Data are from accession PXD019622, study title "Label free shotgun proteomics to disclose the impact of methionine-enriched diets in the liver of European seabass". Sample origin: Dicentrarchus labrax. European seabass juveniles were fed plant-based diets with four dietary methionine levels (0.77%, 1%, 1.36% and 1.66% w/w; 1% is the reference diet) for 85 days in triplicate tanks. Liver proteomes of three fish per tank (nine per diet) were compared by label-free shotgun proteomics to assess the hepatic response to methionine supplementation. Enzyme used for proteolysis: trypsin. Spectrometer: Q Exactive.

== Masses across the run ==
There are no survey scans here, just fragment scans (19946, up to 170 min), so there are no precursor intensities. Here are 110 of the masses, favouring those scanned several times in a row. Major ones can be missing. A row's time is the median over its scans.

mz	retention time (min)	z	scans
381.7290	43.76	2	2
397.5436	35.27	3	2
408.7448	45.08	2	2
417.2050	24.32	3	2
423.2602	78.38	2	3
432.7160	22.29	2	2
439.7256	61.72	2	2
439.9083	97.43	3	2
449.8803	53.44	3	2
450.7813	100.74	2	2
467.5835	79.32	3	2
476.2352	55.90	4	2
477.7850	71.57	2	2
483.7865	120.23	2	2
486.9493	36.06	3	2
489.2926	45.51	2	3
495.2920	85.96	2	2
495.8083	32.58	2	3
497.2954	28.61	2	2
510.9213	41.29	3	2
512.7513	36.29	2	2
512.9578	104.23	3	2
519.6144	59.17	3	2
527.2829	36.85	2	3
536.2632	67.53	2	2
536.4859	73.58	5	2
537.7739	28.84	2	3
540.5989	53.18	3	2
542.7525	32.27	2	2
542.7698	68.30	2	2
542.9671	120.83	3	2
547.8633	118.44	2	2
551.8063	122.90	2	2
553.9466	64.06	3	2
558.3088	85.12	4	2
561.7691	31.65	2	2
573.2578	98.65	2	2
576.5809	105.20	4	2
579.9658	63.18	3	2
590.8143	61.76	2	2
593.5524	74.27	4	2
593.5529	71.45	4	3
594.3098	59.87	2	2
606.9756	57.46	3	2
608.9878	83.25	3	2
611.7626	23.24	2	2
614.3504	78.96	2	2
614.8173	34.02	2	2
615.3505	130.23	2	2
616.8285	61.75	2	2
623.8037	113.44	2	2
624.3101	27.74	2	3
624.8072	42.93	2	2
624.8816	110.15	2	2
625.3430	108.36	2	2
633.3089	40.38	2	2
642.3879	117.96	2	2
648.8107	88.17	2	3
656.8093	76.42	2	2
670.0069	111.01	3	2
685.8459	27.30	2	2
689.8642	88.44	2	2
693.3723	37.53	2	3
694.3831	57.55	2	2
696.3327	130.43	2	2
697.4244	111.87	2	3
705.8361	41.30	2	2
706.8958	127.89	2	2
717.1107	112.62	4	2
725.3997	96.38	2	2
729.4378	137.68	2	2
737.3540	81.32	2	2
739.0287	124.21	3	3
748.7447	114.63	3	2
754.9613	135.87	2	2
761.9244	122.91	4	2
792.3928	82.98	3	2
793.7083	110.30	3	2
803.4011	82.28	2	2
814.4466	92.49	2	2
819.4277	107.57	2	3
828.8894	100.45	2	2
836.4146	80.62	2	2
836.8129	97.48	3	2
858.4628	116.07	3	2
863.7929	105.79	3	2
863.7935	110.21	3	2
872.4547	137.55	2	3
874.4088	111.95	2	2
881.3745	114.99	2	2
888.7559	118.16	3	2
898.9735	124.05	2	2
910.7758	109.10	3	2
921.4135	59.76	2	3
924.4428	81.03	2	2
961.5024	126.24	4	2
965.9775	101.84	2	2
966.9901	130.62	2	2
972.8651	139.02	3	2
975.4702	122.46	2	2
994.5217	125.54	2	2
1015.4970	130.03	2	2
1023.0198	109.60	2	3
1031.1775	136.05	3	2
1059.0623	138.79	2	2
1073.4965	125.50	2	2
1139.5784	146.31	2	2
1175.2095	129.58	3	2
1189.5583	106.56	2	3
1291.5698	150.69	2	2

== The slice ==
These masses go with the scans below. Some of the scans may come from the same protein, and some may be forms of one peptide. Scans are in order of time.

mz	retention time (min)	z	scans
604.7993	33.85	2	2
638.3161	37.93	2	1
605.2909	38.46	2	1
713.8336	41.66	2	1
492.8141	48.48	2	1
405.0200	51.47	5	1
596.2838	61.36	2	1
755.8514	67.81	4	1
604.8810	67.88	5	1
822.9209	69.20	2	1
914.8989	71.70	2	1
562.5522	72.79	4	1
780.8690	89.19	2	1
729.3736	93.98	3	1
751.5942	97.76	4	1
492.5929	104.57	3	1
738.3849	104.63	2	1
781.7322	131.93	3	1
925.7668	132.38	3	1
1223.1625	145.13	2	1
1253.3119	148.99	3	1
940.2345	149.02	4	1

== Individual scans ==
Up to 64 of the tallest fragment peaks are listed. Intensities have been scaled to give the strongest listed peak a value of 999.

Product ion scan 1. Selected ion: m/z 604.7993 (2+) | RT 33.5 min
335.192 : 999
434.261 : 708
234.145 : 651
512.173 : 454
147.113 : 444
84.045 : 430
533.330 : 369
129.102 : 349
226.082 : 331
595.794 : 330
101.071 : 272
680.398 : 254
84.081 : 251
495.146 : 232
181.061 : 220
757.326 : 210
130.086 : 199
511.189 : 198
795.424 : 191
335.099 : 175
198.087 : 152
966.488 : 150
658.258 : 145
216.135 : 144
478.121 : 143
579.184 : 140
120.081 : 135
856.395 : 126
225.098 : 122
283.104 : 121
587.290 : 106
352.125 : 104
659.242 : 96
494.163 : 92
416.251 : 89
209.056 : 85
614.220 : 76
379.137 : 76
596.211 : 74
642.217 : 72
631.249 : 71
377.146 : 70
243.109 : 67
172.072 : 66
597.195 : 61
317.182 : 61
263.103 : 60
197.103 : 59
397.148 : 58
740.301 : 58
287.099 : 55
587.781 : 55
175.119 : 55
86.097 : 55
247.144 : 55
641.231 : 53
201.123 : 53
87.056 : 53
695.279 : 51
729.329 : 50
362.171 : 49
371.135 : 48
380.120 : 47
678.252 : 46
Assignments: 147.113 is y1+ +K | 234.145 is y2+ +S | 335.192 is y3+ +T | 434.261 is y4+ +V | 533.330 is y5+ +V | 680.398 is y6+ +F | 795.424 is y7+ +D | 966.488 is y9+ +GN | 243.109 is b2+ +QN | 129.102 is y1-H2O+ | 130.086 is y1-NH3+ | 216.135 is y2-H2O+ | 317.182 is y3-H2O+ | 416.251 is y4-H2O+ | 225.098 is b2-H2O+ | 226.082 is b2-NH3+ | 283.104 is b3-NH3+ | 397.148 is b4-NH3+ | 511.189 is b5-H2O+ | 512.173 is b5-NH3+ | 658.258 is b6-H2O+ | 659.242 is b6-NH3+ | 757.326 is b7-H2O+ | 856.395 is b8-H2O+ | 101.071 is a1+ | 595.794 is precursor-H2O++ | 172.072 is internal NG | 201.123 is internal VT | 247.144 is internal FV | 263.103 is internal DF | 287.099 is internal GND | 362.171 is internal DFV | 377.146 is internal NDF | 84.045 is imm(Q-NH3) | 84.081 is imm(K-NH3) | 87.056 is imm(N) | 120.081 is imm(F)
Possible identities: {"QNGNDFVVTSK": "99%"}
Protein: Cytosolic fatty-acid binding proteins domain-containing protein (A0A8C4E9B1)

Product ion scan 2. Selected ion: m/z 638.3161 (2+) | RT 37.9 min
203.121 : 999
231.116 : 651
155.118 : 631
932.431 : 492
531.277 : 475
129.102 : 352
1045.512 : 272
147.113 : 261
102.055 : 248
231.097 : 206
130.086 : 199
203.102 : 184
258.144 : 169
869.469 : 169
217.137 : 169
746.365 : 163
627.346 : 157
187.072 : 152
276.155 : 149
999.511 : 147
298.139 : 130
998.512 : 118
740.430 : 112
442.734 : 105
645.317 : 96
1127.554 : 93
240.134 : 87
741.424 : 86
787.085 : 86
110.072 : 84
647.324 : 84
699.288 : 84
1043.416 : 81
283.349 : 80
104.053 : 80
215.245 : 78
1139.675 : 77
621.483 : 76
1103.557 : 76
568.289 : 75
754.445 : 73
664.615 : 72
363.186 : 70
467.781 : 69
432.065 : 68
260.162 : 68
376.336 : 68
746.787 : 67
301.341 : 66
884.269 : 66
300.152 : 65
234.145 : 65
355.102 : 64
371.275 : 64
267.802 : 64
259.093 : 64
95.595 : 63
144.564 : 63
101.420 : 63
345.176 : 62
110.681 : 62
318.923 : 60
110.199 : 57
Assignments: 147.113 is y1+ +K | 234.145 is y2+ +S | 363.186 is y3+ +E | 531.277 is y5+ +PA | 645.317 is y6+ +N | 746.365 is y7+ +T | 932.431 is y9+ +GE | 1045.512 is y10+ +L | 231.116 is b2+ +VM | 129.102 is y1-H2O+ | 130.086 is y1-NH3+ | 345.176 is y3-H2O+ | 203.121 is a2+ | 187.072 is internal GE | 203.102 is internal ET-CO | 231.097 is internal ET | 298.139 is internal PAE | 300.152 is internal LGE | 102.055 is imm(E) | 104.053 is imm(M)
Possible identities: {"VMLGETNPAESK": "99%"}
Protein: Nucleoside diphosphate kinase (LOC127372923, A0A8C4GH80)

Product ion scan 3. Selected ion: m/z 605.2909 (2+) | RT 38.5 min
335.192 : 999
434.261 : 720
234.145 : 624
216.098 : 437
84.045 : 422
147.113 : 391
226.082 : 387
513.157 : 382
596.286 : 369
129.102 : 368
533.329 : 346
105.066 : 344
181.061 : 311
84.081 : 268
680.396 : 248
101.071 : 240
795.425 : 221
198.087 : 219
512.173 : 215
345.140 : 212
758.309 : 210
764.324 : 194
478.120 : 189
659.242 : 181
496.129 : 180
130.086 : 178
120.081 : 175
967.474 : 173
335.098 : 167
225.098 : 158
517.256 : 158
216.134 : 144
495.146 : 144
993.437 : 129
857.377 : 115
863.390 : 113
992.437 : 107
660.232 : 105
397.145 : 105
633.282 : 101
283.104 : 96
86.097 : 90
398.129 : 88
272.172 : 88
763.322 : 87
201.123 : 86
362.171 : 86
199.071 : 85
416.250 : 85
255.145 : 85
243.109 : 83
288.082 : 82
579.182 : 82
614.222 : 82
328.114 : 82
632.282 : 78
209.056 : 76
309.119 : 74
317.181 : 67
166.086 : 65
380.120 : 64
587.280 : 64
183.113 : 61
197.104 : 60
Relative to scan 1, the neutral mass is about 0.98 Da heavier. Shared peaks include scan 1's b2+, y1+, y2+, y3+, y4+, y5+, y6+ and y7+. Moved by the same mass: that scan's y9+ to 967.474.
Assignments: 147.113 is y1+ +K | 234.145 is y2+ +S | 335.192 is y3+ +T | 434.261 is y4+ +V | 533.329 is y5+ +V | 680.396 is y6+ +F | 795.425 is y7+ +D | 967.474 is y9+ +GN[Deamidated] | 243.109 is b2+ +QN | 129.102 is y1-H2O+ | 130.086 is y1-NH3+ | 216.134 is y2-H2O+ | 317.181 is y3-H2O+ | 416.250 is y4-H2O+ | 225.098 is b2-H2O+ | 226.082 is b2-NH3+ | 283.104 is b3-NH3+ | 397.145 is b4-H2O+ | 398.129 is b4-NH3+ | 512.173 is b5-H2O+ | 513.157 is b5-NH3+ | 659.242 is b6-H2O+ | 660.232 is b6-NH3+ | 758.309 is b7-H2O+ | 857.377 is b8-H2O+ | 101.071 is a1+ | 596.286 is precursor-H2O++ | 183.113 is internal VT-H2O | 201.123 is internal VT | 288.082 is internal GN[Deamidated]D | 362.171 is internal DFV | 84.045 is imm(Q-NH3) | 84.081 is imm(K-NH3) | 120.081 is imm(F)
Possible identities: {"QNGN[Deamidated]DFVVTSK": "98%"}
Protein: Cytosolic fatty-acid binding proteins domain-containing protein (A0A8C4E9B1)

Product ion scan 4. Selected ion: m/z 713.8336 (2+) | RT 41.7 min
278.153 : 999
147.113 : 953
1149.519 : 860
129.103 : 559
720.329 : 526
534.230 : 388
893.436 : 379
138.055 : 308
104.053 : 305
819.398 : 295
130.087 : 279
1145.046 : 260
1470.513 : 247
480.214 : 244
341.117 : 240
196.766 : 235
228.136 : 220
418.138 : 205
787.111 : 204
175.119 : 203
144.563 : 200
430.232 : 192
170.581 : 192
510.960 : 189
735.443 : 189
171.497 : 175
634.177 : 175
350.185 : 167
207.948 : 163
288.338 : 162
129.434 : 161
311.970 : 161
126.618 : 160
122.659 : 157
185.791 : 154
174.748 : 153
Assignments: 147.113 is y1+ +K | 278.153 is y2+ +M | 480.214 is y4+ +SD | 893.436 is y8+ | 534.230 is b4+ | 720.329 is b6+ +SV | 819.398 is b7+ +V | 1149.519 is b10+ +QSD | 129.103 is y1-H2O+ | 130.087 is y1-NH3+ | 228.136 is internal VQ | 104.053 is imm(M)
Possible identities: {"RFDDSVVQSDMK": "99%"}
Protein: a variant or close relative of Heat shock protein 8 (A0A8P4KLS4)

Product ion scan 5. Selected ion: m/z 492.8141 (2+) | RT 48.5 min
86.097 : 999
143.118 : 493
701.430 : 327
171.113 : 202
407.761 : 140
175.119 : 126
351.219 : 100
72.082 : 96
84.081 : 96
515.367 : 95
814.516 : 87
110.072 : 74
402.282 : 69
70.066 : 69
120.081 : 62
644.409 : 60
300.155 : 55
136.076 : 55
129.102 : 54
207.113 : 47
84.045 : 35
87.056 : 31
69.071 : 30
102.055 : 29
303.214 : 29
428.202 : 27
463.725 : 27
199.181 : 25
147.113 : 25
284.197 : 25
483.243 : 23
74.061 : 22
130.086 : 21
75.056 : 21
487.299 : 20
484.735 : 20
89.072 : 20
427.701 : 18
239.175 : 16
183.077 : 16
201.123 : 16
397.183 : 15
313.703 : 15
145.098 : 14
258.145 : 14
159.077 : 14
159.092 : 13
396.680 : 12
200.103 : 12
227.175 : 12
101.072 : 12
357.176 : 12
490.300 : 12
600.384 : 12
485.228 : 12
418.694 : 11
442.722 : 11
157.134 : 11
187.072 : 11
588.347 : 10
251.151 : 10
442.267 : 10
Assignments: 175.119 is y1+ +R | 303.214 is y2+ +K | 402.282 is y3+ +V | 515.367 is y4+ +I | 644.409 is y5+ +E | 701.430 is y6+ +G | 351.219 is y6++ | 814.516 is y7+ +I | 407.761 is y7++ | 171.113 is b2+ +GI | 284.197 is b3+ +I | 313.703 is y5-H2O++ | 143.118 is a2+ | 159.077 is internal GE-CO | 187.072 is internal GE | 199.181 is internal II-CO | 227.175 is internal II | 300.155 is internal IGE | 72.082 is imm(V) | 84.045 is imm(E-H2O) | 84.081 is imm(K-NH3) | 86.097 is imm(L/I) | 102.055 is imm(E)
Possible identities: {"GIIGEIVKR": "99%"}
Protein: Nucleoside diphosphate kinase (LOC127372923, A0A8C4GH80)

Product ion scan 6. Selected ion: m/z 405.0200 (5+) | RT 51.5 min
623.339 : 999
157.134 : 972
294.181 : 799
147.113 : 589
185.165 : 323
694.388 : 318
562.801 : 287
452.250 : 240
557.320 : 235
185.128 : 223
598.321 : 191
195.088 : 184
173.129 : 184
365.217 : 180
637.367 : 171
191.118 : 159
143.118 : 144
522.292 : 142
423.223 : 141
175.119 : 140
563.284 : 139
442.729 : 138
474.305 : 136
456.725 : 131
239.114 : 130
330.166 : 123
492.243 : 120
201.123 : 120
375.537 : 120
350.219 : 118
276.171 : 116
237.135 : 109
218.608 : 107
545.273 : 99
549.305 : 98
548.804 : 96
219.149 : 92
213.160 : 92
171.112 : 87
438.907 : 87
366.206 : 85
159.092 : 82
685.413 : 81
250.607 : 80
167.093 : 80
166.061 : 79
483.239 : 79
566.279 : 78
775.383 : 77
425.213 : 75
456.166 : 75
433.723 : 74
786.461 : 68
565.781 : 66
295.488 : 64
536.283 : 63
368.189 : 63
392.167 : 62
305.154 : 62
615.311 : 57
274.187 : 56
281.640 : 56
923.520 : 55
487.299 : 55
Assignments: 147.113 is y1+ +K | 294.181 is y2+ +F | 365.217 is y3+ +A | 452.250 is y4+ +S | 213.160 is b2+ +IV | 350.219 is b3+ +H | 637.367 is b6+ +TSV | 562.801 is b11++ | 375.537 is b11+++ | 598.321 is b12++ +A | 276.171 is y2-H2O+ | 563.284 is y5-NH3+ | 185.165 is a2+ | 425.213 is internal VHTS
Possible identities: {"IVHTSVHGVGHAFVQSAFK": "99%"}
Protein: Phosphoglucomutase 2 (pgm2, A0A8C4IV70)

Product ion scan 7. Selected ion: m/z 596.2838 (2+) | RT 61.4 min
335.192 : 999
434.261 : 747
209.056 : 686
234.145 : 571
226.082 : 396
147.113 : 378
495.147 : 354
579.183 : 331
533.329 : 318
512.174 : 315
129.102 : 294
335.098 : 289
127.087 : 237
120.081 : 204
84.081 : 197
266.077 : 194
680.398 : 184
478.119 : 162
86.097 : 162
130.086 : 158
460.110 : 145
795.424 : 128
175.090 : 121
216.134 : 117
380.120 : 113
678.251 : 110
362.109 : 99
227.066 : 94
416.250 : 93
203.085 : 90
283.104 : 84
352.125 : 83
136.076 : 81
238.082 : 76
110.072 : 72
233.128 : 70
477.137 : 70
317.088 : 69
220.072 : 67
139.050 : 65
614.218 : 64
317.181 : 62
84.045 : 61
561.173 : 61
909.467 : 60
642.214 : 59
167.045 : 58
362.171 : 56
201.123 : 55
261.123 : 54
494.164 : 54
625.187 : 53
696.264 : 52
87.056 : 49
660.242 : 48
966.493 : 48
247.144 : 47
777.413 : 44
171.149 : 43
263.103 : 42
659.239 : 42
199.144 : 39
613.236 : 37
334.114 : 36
Compared with scan 1, the neutral mass is about 17.03 Da lighter. Recurring here: scan 1's y1+, y2+, y3+, y4+, y5+, y6+, y7+ and y9+. Moved by the same mass: that scan's b2+ to 226.082.
Assignments: 147.113 is y1+ +K | 234.145 is y2+ +S | 335.192 is y3+ +T | 434.261 is y4+ +V | 533.329 is y5+ +V | 680.398 is y6+ +F | 795.424 is y7+ +D | 909.467 is y8+ +N | 966.493 is y9+ +G | 226.082 is b2+ +[Gln->pyro-Glu]-QN | 283.104 is b3+ +G | 512.174 is b5+ +ND | 659.239 is b6+ +F | 129.102 is y1-H2O+ | 130.086 is y1-NH3+ | 216.134 is y2-H2O+ | 317.181 is y3-H2O+ | 416.250 is y4-H2O+ | 777.413 is y7-H2O+ | 209.056 is b2-NH3+ | 266.077 is b3-NH3+ | 380.120 is b4-NH3+ | 494.164 is b5-H2O+ | 495.147 is b5-NH3+ | 642.214 is b6-NH3+ | 84.045 is a1+ | 171.149 is internal VV-CO | 199.144 is internal VV | 201.123 is internal VT | 247.144 is internal FV | 263.103 is internal DF | 362.171 is internal DFV | 84.081 is imm(K-NH3) | 87.056 is imm(N) | 120.081 is imm(F)
Possible identities: {"[Gln->pyro-Glu]-QNGNDFVVTSK": "99%"}
Protein: Cytosolic fatty-acid binding proteins domain-containing protein (A0A8C4E9B1)

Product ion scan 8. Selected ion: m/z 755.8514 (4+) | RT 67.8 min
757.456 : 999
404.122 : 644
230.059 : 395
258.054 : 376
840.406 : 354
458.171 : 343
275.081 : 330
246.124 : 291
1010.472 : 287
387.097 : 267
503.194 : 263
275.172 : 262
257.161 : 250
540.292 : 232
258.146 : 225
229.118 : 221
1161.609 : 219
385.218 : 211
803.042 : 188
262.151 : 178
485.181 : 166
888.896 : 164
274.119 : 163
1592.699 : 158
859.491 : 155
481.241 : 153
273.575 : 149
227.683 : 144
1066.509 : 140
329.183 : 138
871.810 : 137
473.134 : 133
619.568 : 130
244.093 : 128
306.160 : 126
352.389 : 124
Assignments: 275.172 is y2+ +QK | 540.292 is y4+ +HQ | 1066.509 is y17++ | 275.081 is b2+ +C[Carbamidomethyl]N | 404.122 is b3+ +E | 503.194 is b4+ +V | 257.161 is y2-H2O+ | 258.146 is y2-NH3+ | 385.218 is y3-H2O+ | 258.054 is b2-NH3+ | 387.097 is b3-NH3+ | 485.181 is b4-H2O+
Possible identities: {"C[Carbamidomethyl]NEVISWLDKNQTAERDEYEHQQK": "90%"}
Protein: Heat shock protein 8 (A0A8P4KLS4)

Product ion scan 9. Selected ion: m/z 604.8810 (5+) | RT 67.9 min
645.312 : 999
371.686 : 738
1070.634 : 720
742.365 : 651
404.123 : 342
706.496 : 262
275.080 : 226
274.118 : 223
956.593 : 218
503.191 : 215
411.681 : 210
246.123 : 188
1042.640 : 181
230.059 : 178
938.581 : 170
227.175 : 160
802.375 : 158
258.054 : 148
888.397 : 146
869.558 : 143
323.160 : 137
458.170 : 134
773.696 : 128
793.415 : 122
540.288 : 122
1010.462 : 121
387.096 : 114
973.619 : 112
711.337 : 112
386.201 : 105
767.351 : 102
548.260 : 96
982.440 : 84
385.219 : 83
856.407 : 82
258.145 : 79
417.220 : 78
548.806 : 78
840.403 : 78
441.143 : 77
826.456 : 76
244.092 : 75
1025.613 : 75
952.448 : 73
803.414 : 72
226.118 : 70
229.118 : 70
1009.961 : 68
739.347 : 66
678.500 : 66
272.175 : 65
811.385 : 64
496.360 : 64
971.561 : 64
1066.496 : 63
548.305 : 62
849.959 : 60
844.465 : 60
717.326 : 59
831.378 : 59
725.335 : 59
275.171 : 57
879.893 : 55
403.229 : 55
The same neutral mass as scan 8, at another charge and at about the same time. The peaks in common include that scan's b2+, b3+, b4+, y2+, y4+ and y17++.
Assignments: 275.171 is y2+ +QK | 403.229 is y3+ +Q | 540.288 is y4+ +H | 767.351 is y12++ | 831.378 is y13++ +Q | 888.397 is y14++ +N | 952.448 is y15++ +K | 1009.961 is y16++ +D | 1066.496 is y17++ +L | 711.337 is y17+++ | 802.375 is y19+++ +SW | 275.080 is b2+ +C[Carbamidomethyl]N | 404.123 is b3+ +E | 503.191 is b4+ +V | 258.145 is y2-NH3+ | 385.219 is y3-H2O+ | 386.201 is y3-NH3+ | 879.893 is y14-NH3++ | 258.054 is b2-NH3+ | 387.096 is b3-NH3+ | 1010.462 is y16++ iso1
Possible identities: {"C[Carbamidomethyl]NEVISWLDKNQTAERDEYEHQQK": "99%"}
Protein: Heat shock protein 8 (A0A8P4KLS4)
Probably co-isolated: ILIRPIYSNPPMNGAR (3+), giving 227.175 is b2+ | 417.220 is y4+ | 496.360 is b4+ | 548.260 is y5+ | 645.312 is y6+ | 706.496 is b6+ | 742.365 is y7+ | 856.407 is y8+ | 869.558 is b7+ | 956.593 is b8+ | 1070.634 is b9+

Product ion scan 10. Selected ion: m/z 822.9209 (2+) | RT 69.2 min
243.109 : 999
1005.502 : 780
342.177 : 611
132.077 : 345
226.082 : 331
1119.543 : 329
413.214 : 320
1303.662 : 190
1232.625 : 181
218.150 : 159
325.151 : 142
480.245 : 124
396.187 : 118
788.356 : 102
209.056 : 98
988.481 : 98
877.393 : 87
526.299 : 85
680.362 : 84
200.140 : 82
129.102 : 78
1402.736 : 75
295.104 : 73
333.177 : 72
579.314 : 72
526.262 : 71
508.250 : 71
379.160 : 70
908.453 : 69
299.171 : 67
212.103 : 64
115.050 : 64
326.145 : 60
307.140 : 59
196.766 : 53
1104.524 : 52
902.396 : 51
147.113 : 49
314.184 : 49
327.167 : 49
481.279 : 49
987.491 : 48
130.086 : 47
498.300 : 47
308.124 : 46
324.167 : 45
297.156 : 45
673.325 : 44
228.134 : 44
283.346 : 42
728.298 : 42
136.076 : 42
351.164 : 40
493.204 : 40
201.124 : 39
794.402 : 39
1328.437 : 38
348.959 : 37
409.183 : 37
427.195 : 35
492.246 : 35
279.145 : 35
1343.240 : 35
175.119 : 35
Assignments: 147.113 is y1+ +K | 218.150 is y2+ +A | 333.177 is y3+ +D | 480.245 is y4+ +F | 579.314 is y5+ +V | 680.362 is y6+ +T | 794.402 is y7+ +N | 908.453 is y8+ +N | 1005.502 is y9+ +P | 1119.543 is y10+ +N | 1232.625 is y11+ +L | 1303.662 is y12+ +A | 1402.736 is y13+ +V | 243.109 is b2+ +NQ | 342.177 is b3+ +V | 413.214 is b4+ +A | 526.299 is b5+ +L | 129.102 is y1-H2O+ | 130.086 is y1-NH3+ | 200.140 is y2-H2O+ | 201.124 is y2-NH3+ | 987.491 is y9-H2O+ | 988.481 is y9-NH3+ | 226.082 is b2-NH3+ | 324.167 is b3-H2O+ | 325.151 is b3-NH3+ | 396.187 is b4-NH3+ | 314.184 is a3+ | 498.300 is a5+ | 212.103 is internal NP | 228.134 is internal QV | 299.171 is internal QVA | 326.145 is internal NPN | 427.195 is internal PNNT | 526.262 is internal PNNTV
Possible identities: {"NQVALNPNNTVFDAK": "99%"}
Protein: a variant or close relative of Heat shock protein 8 (A0A8P4KLS4)

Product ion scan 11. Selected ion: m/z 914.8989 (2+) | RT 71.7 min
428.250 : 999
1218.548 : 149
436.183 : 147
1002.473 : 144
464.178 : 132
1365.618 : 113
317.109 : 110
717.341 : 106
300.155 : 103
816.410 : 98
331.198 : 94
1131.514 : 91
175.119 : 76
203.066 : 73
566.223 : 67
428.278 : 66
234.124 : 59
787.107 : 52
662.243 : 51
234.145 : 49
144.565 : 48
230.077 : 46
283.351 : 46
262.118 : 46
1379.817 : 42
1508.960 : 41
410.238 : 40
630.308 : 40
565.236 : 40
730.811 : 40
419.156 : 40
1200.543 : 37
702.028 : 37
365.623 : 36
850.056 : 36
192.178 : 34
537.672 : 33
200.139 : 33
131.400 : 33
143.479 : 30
Assignments: 234.145 is y2+ +SK | 331.198 is y3+ +P | 428.250 is y4+ +P | 630.308 is y6+ +SD | 717.341 is y7+ +S | 816.410 is y8+ +V | 1002.473 is y10+ +GE | 1131.514 is y11+ +E | 1218.548 is y12+ +S | 1365.618 is y13+ +F | 203.066 is b2+ +SD | 317.109 is b3+ +N | 464.178 is b4+ +F | 410.238 is y4-H2O+ | 1200.543 is y12-H2O+ | 436.183 is a4+ | 230.077 is internal DN | 234.124 is internal NF-CO | 262.118 is internal NF
Possible identities: {"SDNFFSEGEVSSDPPSK": "99%"}
Protein: Ankyrin-3 (ANK3, E6ZHZ4)

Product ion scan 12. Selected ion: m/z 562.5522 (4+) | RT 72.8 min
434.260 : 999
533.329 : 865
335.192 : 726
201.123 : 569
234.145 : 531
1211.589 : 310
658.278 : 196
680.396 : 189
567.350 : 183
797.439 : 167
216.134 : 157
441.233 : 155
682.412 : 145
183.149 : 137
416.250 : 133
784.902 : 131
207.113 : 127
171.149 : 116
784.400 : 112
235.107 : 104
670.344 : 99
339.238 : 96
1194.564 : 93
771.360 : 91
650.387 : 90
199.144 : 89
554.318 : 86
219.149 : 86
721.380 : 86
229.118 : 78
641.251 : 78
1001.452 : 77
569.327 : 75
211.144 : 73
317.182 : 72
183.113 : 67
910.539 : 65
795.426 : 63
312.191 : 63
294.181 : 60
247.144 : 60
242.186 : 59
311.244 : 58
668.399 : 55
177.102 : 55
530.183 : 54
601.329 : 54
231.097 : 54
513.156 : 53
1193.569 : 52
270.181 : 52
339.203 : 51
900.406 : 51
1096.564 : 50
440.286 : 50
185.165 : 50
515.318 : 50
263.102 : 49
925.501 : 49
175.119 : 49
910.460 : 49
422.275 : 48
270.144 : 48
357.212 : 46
Against scan 3, the neutral mass is about 1037.61 Da heavier. Recurring here: scan 3's y2+, y3+, y4+, y5+, y6+ and y7+.
Assignments: 234.145 is y2+ +SK | 335.192 is y3+ +T | 434.260 is y4+ +V | 533.329 is y5+ +V | 680.396 is y6+ +F | 795.426 is y7+ +D | 229.118 is b2+ +DI | 357.212 is b3+ +K | 567.350 is b5+ +PI | 668.399 is b6+ +T | 797.439 is b7+ +E | 784.400 is b14++ | 216.134 is y2-H2O+ | 317.182 is y3-H2O+ | 416.250 is y4-H2O+ | 515.318 is y5-H2O+ | 339.203 is b3-H2O+ | 650.387 is b6-H2O+ | 201.123 is a2+ | 171.149 is internal VV-CO | 183.149 is internal PI-CO | 199.144 is internal VV | 211.144 is internal PI | 219.149 is internal FV-CO | 231.097 is internal TE | 235.107 is internal DF-CO | 242.186 is internal IK | 247.144 is internal FV | 263.102 is internal DF | 294.181 is internal PIT-H2O | 312.191 is internal PIT | 339.238 is internal IKP | 440.286 is internal KPIT | 441.233 is internal PITE | 554.318 is internal PITEI | 682.412 is internal PITEIK | 784.902 is b14++ iso1
Possible identities: {"DIKPITEIKQN[Deamidated]GNDFVVTSK": "70%", "DIKPITEIKQNGN[Deamidated]DFVVTSK": "25%"}
Protein: Cytosolic fatty-acid binding proteins domain-containing protein (A0A8C4E9B1)

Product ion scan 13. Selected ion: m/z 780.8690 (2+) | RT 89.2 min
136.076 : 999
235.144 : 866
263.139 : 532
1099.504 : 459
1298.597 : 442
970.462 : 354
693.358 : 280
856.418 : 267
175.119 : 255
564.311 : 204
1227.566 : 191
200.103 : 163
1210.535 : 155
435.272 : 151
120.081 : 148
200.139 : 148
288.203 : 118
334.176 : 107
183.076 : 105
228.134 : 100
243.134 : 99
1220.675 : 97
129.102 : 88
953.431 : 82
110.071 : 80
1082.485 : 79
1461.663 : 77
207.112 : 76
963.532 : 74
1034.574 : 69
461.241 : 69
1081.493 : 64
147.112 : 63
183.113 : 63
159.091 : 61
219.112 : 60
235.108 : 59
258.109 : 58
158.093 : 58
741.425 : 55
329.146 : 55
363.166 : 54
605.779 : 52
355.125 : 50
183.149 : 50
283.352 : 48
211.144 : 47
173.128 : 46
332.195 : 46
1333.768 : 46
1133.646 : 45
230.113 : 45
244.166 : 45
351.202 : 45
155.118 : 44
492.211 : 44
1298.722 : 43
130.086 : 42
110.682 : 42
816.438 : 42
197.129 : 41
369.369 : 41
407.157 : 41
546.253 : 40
Assignments: 175.119 is y1+ +R | 288.203 is y2+ +L | 435.272 is y3+ +F | 564.311 is y4+ +E | 693.358 is y5+ +E | 856.418 is y6+ +Y | 970.462 is y7+ +N | 1099.504 is y8+ +E | 1227.566 is y9+ +Q | 1298.597 is y10+ +A | 1461.663 is y11+ +Y | 263.139 is b2+ +VY | 334.176 is b3+ +A | 158.093 is y1-NH3+ | 953.431 is y7-NH3+ | 1081.493 is y8-H2O+ | 1082.485 is y8-NH3+ | 1210.535 is y9-NH3+ | 235.144 is a2+ | 200.103 is internal AQ | 207.112 is internal YA-CO | 230.113 is internal QE-CO | 235.108 is internal YA | 258.109 is internal QE | 329.146 is internal AQE | 363.166 is internal YAQ | 407.157 is internal ENY | 492.211 is internal YAQE | 120.081 is imm(F) | 136.076 is imm(Y)
Possible identities: {"VYAQENYEEFLR": "99%"}
Protein: Cytosolic fatty-acid binding proteins domain-containing protein (A0A8C4E9B1)

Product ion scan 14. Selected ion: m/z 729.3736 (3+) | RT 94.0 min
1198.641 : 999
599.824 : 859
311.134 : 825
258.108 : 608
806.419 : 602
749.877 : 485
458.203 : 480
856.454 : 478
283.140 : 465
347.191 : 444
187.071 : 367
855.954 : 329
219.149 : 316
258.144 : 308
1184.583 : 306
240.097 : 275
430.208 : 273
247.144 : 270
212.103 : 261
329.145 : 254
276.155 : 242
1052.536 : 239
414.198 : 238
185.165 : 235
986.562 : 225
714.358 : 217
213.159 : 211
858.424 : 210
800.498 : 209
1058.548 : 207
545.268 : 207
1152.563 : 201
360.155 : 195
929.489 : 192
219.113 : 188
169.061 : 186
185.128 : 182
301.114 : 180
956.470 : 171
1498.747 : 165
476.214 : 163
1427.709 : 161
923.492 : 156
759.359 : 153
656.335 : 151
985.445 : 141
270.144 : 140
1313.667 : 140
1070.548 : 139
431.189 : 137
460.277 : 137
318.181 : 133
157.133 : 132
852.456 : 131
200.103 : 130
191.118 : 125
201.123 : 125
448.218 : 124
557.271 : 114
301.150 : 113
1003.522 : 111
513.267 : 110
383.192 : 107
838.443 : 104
Assignments: 276.155 is y2+ +EK | 347.191 is y3+ +A | 460.277 is y4+ +I | 800.498 is y7+ +RLA | 986.562 is y9+ +AD | 1198.641 is y11+ +PD | 599.824 is y11++ | 1313.667 is y12+ +D | 1427.709 is y13+ +N | 714.358 is y13++ | 1498.747 is y14+ +A | 749.877 is y14++ | 806.419 is y15++ +L | 855.954 is y16++ +V | 929.489 is y17++ +F | 187.071 is b2+ +EG | 258.108 is b3+ +A | 329.145 is b4+ +A | 476.214 is b5+ +F | 258.144 is y2-H2O+ | 169.061 is b2-H2O+ | 240.097 is b3-H2O+ | 311.134 is b4-H2O+ | 458.203 is b5-H2O+ | 557.271 is b6-H2O+ | 301.150 is a4+ | 448.218 is a5+ | 157.133 is internal LA-CO | 185.128 is internal LA | 185.165 is internal VL-CO | 191.118 is internal AF-CO | 200.103 is internal GAA | 213.159 is internal VL | 219.113 is internal AF | 219.149 is internal FV-CO | 247.144 is internal FV | 301.114 is internal AND | 318.181 is internal AFV | 414.198 is internal LAND | 856.454 is y16++ iso1
Possible identities: {"EGAAFVLANDPDADRLAIAEK": "99%"}
Protein: Phosphoglucomutase 2 (pgm2, A0A8C4IV70)

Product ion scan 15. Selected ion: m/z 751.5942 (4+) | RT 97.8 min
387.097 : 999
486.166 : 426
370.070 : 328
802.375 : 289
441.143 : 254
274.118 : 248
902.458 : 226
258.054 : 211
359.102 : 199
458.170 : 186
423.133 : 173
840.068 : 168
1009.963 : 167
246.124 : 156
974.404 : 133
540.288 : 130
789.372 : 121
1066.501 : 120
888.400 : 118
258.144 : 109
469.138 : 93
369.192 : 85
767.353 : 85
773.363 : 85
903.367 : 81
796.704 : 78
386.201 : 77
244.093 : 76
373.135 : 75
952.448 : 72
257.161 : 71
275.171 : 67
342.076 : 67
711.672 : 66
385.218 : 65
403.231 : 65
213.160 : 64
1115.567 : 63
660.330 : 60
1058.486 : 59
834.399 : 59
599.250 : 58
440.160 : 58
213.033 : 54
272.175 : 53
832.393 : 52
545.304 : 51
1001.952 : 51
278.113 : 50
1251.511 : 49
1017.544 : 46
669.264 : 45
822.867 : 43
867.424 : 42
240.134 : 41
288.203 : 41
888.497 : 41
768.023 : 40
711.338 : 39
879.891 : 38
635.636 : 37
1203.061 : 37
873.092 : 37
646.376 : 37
Against scan 9, this peptide measures about 17.02 Da lighter. The peaks in common include that scan's y4+, y12++, y14++, y15++, y16++, y17++, y17+++ and y19+++. Moved by the same mass: scan 9's b2+ to 258.054, b3+ to 387.097, b4+ to 486.166.
Assignments: 275.171 is y2+ +QK | 403.231 is y3+ +Q | 540.288 is y4+ +H | 832.393 is y6+ +YE | 767.353 is y12++ | 888.400 is y14++ +NQ | 952.448 is y15++ +K | 1009.963 is y16++ +D | 1066.501 is y17++ +L | 711.338 is y17+++ | 773.363 is y18+++ +W | 1203.061 is y19++ +S | 802.375 is y19+++ | 840.068 is y20+++ +I | 873.092 is y21+++ +V | 258.054 is b2+ +C[Carbamidomethyl]N[Ammonia-loss] | 387.097 is b3+ +E | 486.166 is b4+ +V | 599.250 is b5+ +I | 257.161 is y2-H2O+ | 258.144 is y2-NH3+ | 385.218 is y3-H2O+ | 386.201 is y3-NH3+ | 822.867 is y13-NH3++ | 879.891 is y14-NH3++ | 370.070 is b3-NH3+ | 469.138 is b4-NH3+ | 359.102 is a3+ | 458.170 is a4+ | 213.160 is internal VI | 246.124 is internal SW-CO | 274.118 is internal SW | 711.672 is y17+++ iso1
Possible identities: {"C[Carbamidomethyl]N[Ammonia-loss]EVISWLDKNQTAERDEYEHQQK": "75%"}
Protein: Heat shock protein 8 (A0A8P4KLS4), if the peptide is right

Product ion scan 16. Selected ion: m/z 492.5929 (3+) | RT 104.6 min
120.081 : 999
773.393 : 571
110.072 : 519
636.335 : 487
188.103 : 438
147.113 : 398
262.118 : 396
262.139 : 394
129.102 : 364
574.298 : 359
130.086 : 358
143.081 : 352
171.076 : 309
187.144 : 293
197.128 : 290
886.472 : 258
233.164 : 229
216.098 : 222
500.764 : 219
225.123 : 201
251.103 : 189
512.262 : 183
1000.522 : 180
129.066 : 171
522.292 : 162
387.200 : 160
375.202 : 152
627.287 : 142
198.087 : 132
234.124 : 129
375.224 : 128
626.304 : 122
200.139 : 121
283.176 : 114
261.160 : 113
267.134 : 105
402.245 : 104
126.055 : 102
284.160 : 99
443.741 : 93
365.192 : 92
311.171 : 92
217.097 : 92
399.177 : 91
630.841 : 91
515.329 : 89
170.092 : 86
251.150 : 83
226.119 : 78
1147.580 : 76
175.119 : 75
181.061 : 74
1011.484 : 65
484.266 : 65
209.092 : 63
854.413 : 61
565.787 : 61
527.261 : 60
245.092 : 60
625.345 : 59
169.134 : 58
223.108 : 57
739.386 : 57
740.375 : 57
Assignments: 147.113 is y1+ +K | 262.139 is y2+ +D | 375.224 is y3+ +L | 522.292 is y4+ +F | 636.335 is y5+ +N | 773.393 is y6+ +H | 387.200 is y6++ | 886.472 is y7+ +L | 443.741 is y7++ | 1000.522 is y8+ +N | 500.764 is y8++ | 1147.580 is y9+ +F | 574.298 is y9++ | 630.841 is y10++ +L | 216.098 is b2+ +NT | 129.102 is y1-H2O+ | 130.086 is y1-NH3+ | 565.787 is y9-NH3++ | 198.087 is b2-H2O+ | 311.171 is b3-H2O+ | 188.103 is a2+ | 233.164 is internal LF-CO | 234.124 is internal FN-CO | 251.150 is internal LH | 261.160 is internal LF | 262.118 is internal FN | 365.192 is internal NLH | 375.202 is internal LFN | 399.177 is internal HNF | 512.262 is internal FNLH | 110.072 is imm(H) | 120.081 is imm(F)
Possible identities: {"NTLFNLHNFLDK": "99%"}
Protein: Phosphatidylinositol-binding clathrin assembly protein (si:ch211-200p22.4, A0A8C4DA06)

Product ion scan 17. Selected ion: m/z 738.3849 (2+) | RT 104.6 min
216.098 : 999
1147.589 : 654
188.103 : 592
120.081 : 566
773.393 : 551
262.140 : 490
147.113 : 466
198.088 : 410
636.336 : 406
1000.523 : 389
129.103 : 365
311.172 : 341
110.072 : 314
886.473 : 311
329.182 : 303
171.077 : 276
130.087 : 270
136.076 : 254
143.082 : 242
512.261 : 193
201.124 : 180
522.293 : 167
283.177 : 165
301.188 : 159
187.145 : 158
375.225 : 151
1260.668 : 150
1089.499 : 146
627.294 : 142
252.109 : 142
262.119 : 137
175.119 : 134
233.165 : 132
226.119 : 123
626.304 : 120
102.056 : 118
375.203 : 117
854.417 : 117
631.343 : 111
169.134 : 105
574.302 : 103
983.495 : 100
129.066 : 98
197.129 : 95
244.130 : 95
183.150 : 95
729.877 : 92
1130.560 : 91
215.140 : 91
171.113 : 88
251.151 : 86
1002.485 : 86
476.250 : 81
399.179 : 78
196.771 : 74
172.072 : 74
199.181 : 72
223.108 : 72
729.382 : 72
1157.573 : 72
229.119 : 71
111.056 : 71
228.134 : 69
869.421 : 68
The same neutral mass as scan 16, in a different charge state and at about the same time. The peaks in common include scan 16's y3+, y4+, y5+, y6+, y7+, y8+, y9+ and y9++.
Assignments: 147.113 is y1+ +K | 262.140 is y2+ +D | 375.225 is y3+ +L | 522.293 is y4+ +F | 636.336 is y5+ +N | 773.393 is y6+ +H | 886.473 is y7+ +L | 1000.523 is y8+ +N | 1147.589 is y9+ +F | 574.302 is y9++ | 1260.668 is y10+ +L | 216.098 is b2+ +NT | 329.182 is b3+ +L | 476.250 is b4+ +F | 129.103 is y1-H2O+ | 130.087 is y1-NH3+ | 244.130 is y2-H2O+ | 983.495 is y8-NH3+ | 1130.560 is y9-NH3+ | 198.088 is b2-H2O+ | 311.172 is b3-H2O+ | 188.103 is a2+ | 301.188 is a3+ | 729.382 is precursor-H2O++ | 729.877 is precursor-NH3++ | 187.145 is internal TL-CO | 197.129 is internal TL-H2O | 201.124 is internal LD-CO | 215.140 is internal TL | 228.134 is internal NL | 229.119 is internal LD | 251.151 is internal LH | 252.109 is internal HN | 262.119 is internal FN | 375.203 is internal LFN | 399.179 is internal HNF | 512.261 is internal FNLH | 110.072 is imm(H) | 120.081 is imm(F)
Possible identities: {"NTLFNLHNFLDK": "99%"}
Protein: Phosphatidylinositol-binding clathrin assembly protein (si:ch211-200p22.4, A0A8C4DA06)

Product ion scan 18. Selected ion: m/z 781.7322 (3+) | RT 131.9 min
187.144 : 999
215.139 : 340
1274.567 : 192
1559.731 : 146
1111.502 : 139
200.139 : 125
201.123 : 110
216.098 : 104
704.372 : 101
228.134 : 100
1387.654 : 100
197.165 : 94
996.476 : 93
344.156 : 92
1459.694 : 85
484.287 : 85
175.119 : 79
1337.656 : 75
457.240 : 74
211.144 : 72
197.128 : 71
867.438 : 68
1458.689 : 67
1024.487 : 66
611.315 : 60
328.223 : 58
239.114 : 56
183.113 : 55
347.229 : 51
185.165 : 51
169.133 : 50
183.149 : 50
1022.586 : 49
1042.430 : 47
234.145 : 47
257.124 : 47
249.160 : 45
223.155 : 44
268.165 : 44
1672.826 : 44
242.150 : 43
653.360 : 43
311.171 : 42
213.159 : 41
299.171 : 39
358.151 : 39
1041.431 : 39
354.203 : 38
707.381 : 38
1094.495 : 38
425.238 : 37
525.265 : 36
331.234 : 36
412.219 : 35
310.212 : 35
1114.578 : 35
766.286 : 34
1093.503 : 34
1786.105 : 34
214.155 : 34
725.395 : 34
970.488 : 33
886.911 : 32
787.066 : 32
Assignments: 234.145 is y2+ +SK | 347.229 is y3+ +I | 484.287 is y4+ +H | 704.372 is y6+ +GY | 867.438 is y7+ +Y | 996.476 is y8+ +E | 1111.502 is y9+ +D | 1274.567 is y10+ +Y | 1387.654 is y11+ +I | 1458.689 is y12+ +A | 1559.731 is y13+ +T | 1672.826 is y14+ +L | 215.139 is b2+ +TI | 328.223 is b3+ +L | 1093.503 is y9-H2O+ | 197.128 is b2-H2O+ | 310.212 is b3-H2O+ | 653.360 is b6-H2O+ | 187.144 is a2+ | 183.113 is internal LS-H2O | 201.123 is internal LS | 214.155 is internal QL-CO | 216.098 is internal SQ | 242.150 is internal QL | 257.124 is internal QQ | 344.156 is internal SQQ | 358.151 is internal GYH | 457.240 is internal LSQQ | 1459.694 is y12+ iso1
Possible identities: {"TILSQQLTAIYDEYGYHISK": "99%"}
Protein: Phosphoglucomutase 2 (pgm2, A0A8C4IV70)

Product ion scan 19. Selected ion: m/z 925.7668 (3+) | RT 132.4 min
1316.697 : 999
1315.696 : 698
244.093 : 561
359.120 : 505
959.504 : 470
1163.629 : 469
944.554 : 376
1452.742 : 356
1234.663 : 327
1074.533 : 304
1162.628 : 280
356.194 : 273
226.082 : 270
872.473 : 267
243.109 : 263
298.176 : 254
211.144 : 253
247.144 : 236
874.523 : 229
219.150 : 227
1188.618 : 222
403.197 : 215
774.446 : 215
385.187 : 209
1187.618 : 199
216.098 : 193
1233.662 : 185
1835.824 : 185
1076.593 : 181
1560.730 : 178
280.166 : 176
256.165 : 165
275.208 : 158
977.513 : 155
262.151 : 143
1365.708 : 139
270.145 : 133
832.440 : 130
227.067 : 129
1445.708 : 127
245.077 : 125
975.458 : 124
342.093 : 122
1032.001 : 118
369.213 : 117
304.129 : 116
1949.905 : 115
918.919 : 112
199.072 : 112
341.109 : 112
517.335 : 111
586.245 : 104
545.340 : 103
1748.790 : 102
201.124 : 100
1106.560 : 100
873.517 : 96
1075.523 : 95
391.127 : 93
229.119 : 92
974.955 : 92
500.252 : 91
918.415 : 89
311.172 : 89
Assignments: 275.208 is y2+ +KK | 517.335 is y4+ +LE | 872.473 is y7+ +PEE | 959.504 is y8+ +S | 1074.533 is y9+ +D | 1187.618 is y10+ +L | 1445.708 is y12+ +EE | 1560.730 is y13+ +D | 1748.790 is y15+ +GM | 1835.824 is y16+ +S | 918.415 is y16++ | 974.955 is y17++ +L | 244.093 is b2+ +NE | 359.120 is b3+ +D | 586.245 is b5+ +LN | 226.082 is b2-H2O+ | 227.067 is b2-NH3+ | 341.109 is b3-H2O+ | 342.093 is b3-NH3+ | 216.098 is a2+ | 356.194 is internal LNQ | 391.127 is internal SGMD | 918.919 is y16++ iso1 | 975.458 is y17++ iso1 | 1188.618 is y10+ iso1
Possible identities: {"NEDLNQLLSGMDEELDSPEELEKK": "99%"}
Protein: Ankyrin-3 (ANK3, E6ZHZ4)

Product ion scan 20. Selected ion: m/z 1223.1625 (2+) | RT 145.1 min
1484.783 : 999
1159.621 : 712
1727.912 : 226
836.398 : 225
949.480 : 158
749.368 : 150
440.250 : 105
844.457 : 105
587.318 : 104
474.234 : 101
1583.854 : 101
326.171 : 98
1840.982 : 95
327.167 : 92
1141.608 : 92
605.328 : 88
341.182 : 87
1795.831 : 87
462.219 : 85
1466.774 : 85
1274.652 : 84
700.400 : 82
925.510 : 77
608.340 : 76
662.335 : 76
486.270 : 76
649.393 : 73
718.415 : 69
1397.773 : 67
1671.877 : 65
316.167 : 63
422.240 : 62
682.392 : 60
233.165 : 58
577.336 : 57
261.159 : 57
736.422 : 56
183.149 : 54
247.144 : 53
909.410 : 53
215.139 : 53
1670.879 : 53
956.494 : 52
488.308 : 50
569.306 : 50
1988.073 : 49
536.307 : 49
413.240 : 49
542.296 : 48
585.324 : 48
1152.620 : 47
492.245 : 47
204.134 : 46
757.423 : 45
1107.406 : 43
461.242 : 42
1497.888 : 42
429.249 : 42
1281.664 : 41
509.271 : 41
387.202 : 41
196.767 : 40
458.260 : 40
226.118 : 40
Assignments: 204.134 is y2+ +GK | 462.219 is y4+ +EE | 662.335 is y6+ +SI | 749.368 is y7+ +S | 836.398 is y8+ +S | 949.480 is y9+ +L | 1159.621 is y11+ +PL | 1274.652 is y12+ +D | 1484.783 is y14+ +PL | 1583.854 is y15+ +V | 1670.879 is y16+ +S | 1727.912 is y17+ +G | 1840.982 is y18+ +L | 1988.073 is y19+ +F | 215.139 is b2+ +LT | 458.260 is b5+ +GSV | 605.328 is b6+ +F | 718.415 is b7+ +L | 1141.608 is y11-H2O+ | 1466.774 is y14-H2O+ | 341.182 is b4-H2O+ | 440.250 is b5-H2O+ | 587.318 is b6-H2O+ | 700.400 is b7-H2O+ | 757.423 is b8-H2O+ | 844.457 is b9-H2O+ | 577.336 is a6+ | 233.165 is internal FL-CO | 247.144 is internal VF | 261.159 is internal FL | 326.171 is internal PLD | 536.307 is internal PLDPL | 585.324 is internal PLLSSS | 649.393 is internal PLDPLL | 1671.877 is y16+ iso1
Possible identities: {"LTGSVFLGSVPLDPLLSSSIEEGK": "99%"}
Protein: Cytosolic Fe-S cluster assembly factor nubp2 (NUBP2, E6ZGY1)

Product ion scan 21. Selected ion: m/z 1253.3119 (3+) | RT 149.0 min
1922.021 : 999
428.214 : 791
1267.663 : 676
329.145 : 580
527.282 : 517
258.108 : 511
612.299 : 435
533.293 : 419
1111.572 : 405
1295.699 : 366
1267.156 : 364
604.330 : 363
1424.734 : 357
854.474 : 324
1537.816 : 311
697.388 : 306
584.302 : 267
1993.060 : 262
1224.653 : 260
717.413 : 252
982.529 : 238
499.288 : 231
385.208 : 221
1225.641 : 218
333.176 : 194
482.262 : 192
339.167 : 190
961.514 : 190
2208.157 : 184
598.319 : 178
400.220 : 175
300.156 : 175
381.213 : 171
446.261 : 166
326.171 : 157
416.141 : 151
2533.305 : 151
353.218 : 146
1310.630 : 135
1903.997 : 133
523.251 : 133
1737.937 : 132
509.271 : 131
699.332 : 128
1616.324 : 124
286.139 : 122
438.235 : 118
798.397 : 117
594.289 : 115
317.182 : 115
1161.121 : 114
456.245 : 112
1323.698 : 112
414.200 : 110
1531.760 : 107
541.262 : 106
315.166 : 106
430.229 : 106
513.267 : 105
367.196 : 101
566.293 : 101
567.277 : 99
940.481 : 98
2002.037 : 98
Assignments: 333.176 is y3+ +EGK | 446.261 is y4+ +L | 533.293 is y5+ +S | 604.330 is y6+ +A | 717.413 is y7+ +L | 854.474 is y8+ +H | 982.529 is y9+ +Q | 1111.572 is y10+ +E | 1224.653 is y11+ +L | 1295.699 is y12+ +A | 1424.734 is y13+ +E | 1537.816 is y14+ +L | 1737.937 is y16+ +SL | 1922.021 is y18+ +PS | 961.514 is y18++ | 1993.060 is y19+ +A | 2208.157 is y21+ +SQ | 1161.121 is y22++ +L | 2533.305 is y24+ +PD | 1267.156 is y24++ | 1323.698 is y25++ +I | 1616.324 is y31++ | 300.156 is b3+ +VAE | 428.214 is b4+ +Q | 527.282 is b5+ +V | 584.302 is b6+ +G | 697.388 is b7+ +I | 940.481 is b9+ +DQ | 315.166 is y3-H2O+ | 1903.997 is y18-H2O+ | 509.271 is b5-H2O+ | 566.293 is b6-H2O+ | 567.277 is b6-NH3+ | 400.220 is a4+ | 499.288 is a5+ | 258.108 is internal EQ | 286.139 is internal GID | 326.171 is internal DIP | 329.145 is internal AEQ | 385.208 is internal VGID | 414.200 is internal EQVG | 416.141 is internal DQGD | 541.262 is internal PDLSQ | 612.299 is internal PDLSQA | 1267.663 is y24++ iso1
Possible identities: {"VAEQVGIDQGDIPDLSQAPSSLLEALEQHLASLEGK": "99%"}
Protein: Phosphatidylinositol-binding clathrin assembly protein (si:ch211-200p22.4, A0A8C4DA06)

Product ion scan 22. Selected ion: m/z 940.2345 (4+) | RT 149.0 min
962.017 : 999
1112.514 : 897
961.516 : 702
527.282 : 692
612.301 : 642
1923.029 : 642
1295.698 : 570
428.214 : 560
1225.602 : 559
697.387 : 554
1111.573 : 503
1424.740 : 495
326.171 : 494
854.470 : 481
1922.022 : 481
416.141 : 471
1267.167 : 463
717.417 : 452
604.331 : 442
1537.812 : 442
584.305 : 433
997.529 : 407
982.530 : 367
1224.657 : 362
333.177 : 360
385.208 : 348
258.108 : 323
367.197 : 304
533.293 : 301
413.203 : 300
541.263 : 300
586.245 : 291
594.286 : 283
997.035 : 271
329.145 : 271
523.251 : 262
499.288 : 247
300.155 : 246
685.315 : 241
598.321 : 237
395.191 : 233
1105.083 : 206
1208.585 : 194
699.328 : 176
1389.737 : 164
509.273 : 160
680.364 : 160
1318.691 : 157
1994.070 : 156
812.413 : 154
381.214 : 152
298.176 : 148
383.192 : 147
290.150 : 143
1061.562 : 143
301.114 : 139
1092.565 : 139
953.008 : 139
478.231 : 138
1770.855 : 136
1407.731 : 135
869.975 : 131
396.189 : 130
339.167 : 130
The same neutral mass as scan 21, at another charge and at about the same time. Shared peaks include scan 21's y10+, y11+, y12+, y13+, y14+, y18+, y18++ and y24++.
Assignments: 333.177 is y3+ +EGK | 533.293 is y5+ +SL | 604.331 is y6+ +A | 717.417 is y7+ +L | 854.470 is y8+ +H | 982.530 is y9+ +Q | 1111.573 is y10+ +E | 1224.657 is y11+ +L | 1295.698 is y12+ +A | 1424.740 is y13+ +E | 1537.812 is y14+ +L | 1922.022 is y18+ | 961.516 is y18++ | 997.035 is y19++ +A | 1267.167 is y24++ | 300.155 is b3+ +VAE | 428.214 is b4+ +Q | 527.282 is b5+ +V | 584.305 is b6+ +G | 697.387 is b7+ +I | 812.413 is b8+ +D | 1112.514 is b11+ +QGD | 1225.602 is b12+ +I | 953.008 is y18-NH3++ | 509.273 is b5-H2O+ | 680.364 is b7-NH3+ | 1208.585 is b12-NH3+ | 499.288 is a5+ | 258.108 is internal EQ | 301.114 is internal DQG | 326.171 is internal DIP | 329.145 is internal AEQ | 383.192 is internal GDIP | 385.208 is internal VGID | 413.203 is internal PDLS | 416.141 is internal DQGD | 541.263 is internal PDLSQ | 612.301 is internal PDLSQA | 962.017 is y18++ iso1 | 997.529 is y19++ iso1 | 1923.029 is y18+ iso1
Possible identities: {"VAEQVGIDQGDIPDLSQAPSSLLEALEQHLASLEGK": "99%"}
Protein: Phosphatidylinositol-binding clathrin assembly protein (si:ch211-200p22.4, A0A8C4DA06)

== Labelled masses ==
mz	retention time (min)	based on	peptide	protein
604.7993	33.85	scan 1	QNGNDFVVTSK	Cytosolic fatty-acid binding proteins domain-containing protein (A0A8C4E9B1)
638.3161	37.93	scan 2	VMLGETNPAESK	Nucleoside diphosphate kinase (A0A8C4GH80)
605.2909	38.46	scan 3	QNGN[Deamidated]DFVVTSK	Cytosolic fatty-acid binding proteins domain-containing protein (A0A8C4E9B1)
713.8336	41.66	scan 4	RFDDSVVQSDMK	a variant or close relative of Heat shock protein 8 (A0A8P4KLS4)
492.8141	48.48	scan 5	GIIGEIVKR	Nucleoside diphosphate kinase (A0A8C4GH80)
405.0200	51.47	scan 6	IVHTSVHGVGHAFVQSAFK	pgm2
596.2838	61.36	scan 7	[Gln->pyro-Glu]-QNGNDFVVTSK	Cytosolic fatty-acid binding proteins domain-containing protein (A0A8C4E9B1)
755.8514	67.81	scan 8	C[Carbamidomethyl]NEVISWLDKNQTAERDEYEHQQK	Heat shock protein 8 (A0A8P4KLS4)
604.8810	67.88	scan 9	C[Carbamidomethyl]NEVISWLDKNQTAERDEYEHQQK	Heat shock protein 8 (A0A8P4KLS4)
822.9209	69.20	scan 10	NQVALNPNNTVFDAK	a variant or close relative of Heat shock protein 8 (A0A8P4KLS4)
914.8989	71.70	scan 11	SDNFFSEGEVSSDPPSK	ANK3
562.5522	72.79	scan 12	DIKPITEIKQN[Deamidated]GNDFVVTSK (site uncertain)	Cytosolic fatty-acid binding proteins domain-containing protein (A0A8C4E9B1)
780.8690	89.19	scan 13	VYAQENYEEFLR	Cytosolic fatty-acid binding proteins domain-containing protein (A0A8C4E9B1)
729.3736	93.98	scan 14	EGAAFVLANDPDADRLAIAEK	pgm2
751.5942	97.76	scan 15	C[Carbamidomethyl]N[Ammonia-loss]EVISWLDKNQTAERDEYEHQQK (uncertain)	Heat shock protein 8 (A0A8P4KLS4), if the peptide is right
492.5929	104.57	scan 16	NTLFNLHNFLDK	si:ch211-200p22.4
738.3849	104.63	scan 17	NTLFNLHNFLDK	si:ch211-200p22.4
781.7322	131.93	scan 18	TILSQQLTAIYDEYGYHISK	pgm2
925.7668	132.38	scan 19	NEDLNQLLSGMDEELDSPEELEKK	ANK3
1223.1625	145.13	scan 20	LTGSVFLGSVPLDPLLSSSIEEGK	NUBP2
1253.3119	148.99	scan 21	VAEQVGIDQGDIPDLSQAPSSLLEALEQHLASLEGK	si:ch211-200p22.4
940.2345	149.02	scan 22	VAEQVGIDQGDIPDLSQAPSSLLEALEQHLASLEGK	si:ch211-200p22.4

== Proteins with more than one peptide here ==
- Scans 1, 3, 7, 12 and 13: 3 peptides of Cytosolic fatty-acid binding proteins domain-containing protein (A0A8C4E9B1). These scans cover residues 43-54 and 68-87 of its 189 residues.
- Scans 2 and 5: 2 peptides of Nucleoside diphosphate kinase (LOC127372923, A0A8C4GH80). These scans cover residues 20-28 and 90-101 of its 152 residues.
- Scans 4, 8, 9 and 10: 3 peptides of Heat shock protein 8 (A0A8P4KLS4) or of its close relatives. Scan 15 may belong here too.
- Scans 6, 14 and 18: 3 peptides of Phosphoglucomutase 2 (pgm2, A0A8C4IV70). These scans cover residues 252-270, 315-335 and 461-480 of its 615 residues.
- Scans 11 and 19: 2 peptides of Ankyrin-3 (ANK3, E6ZHZ4). These scans cover residues 1106-1129 and 4248-4264 of its 4688 residues.
- Scans 16, 17, 21 and 22: 2 peptides of Phosphatidylinositol-binding clathrin assembly protein (si:ch211-200p22.4, A0A8C4DA06). These scans cover residues 101-112 and 253-288 of its 626 residues.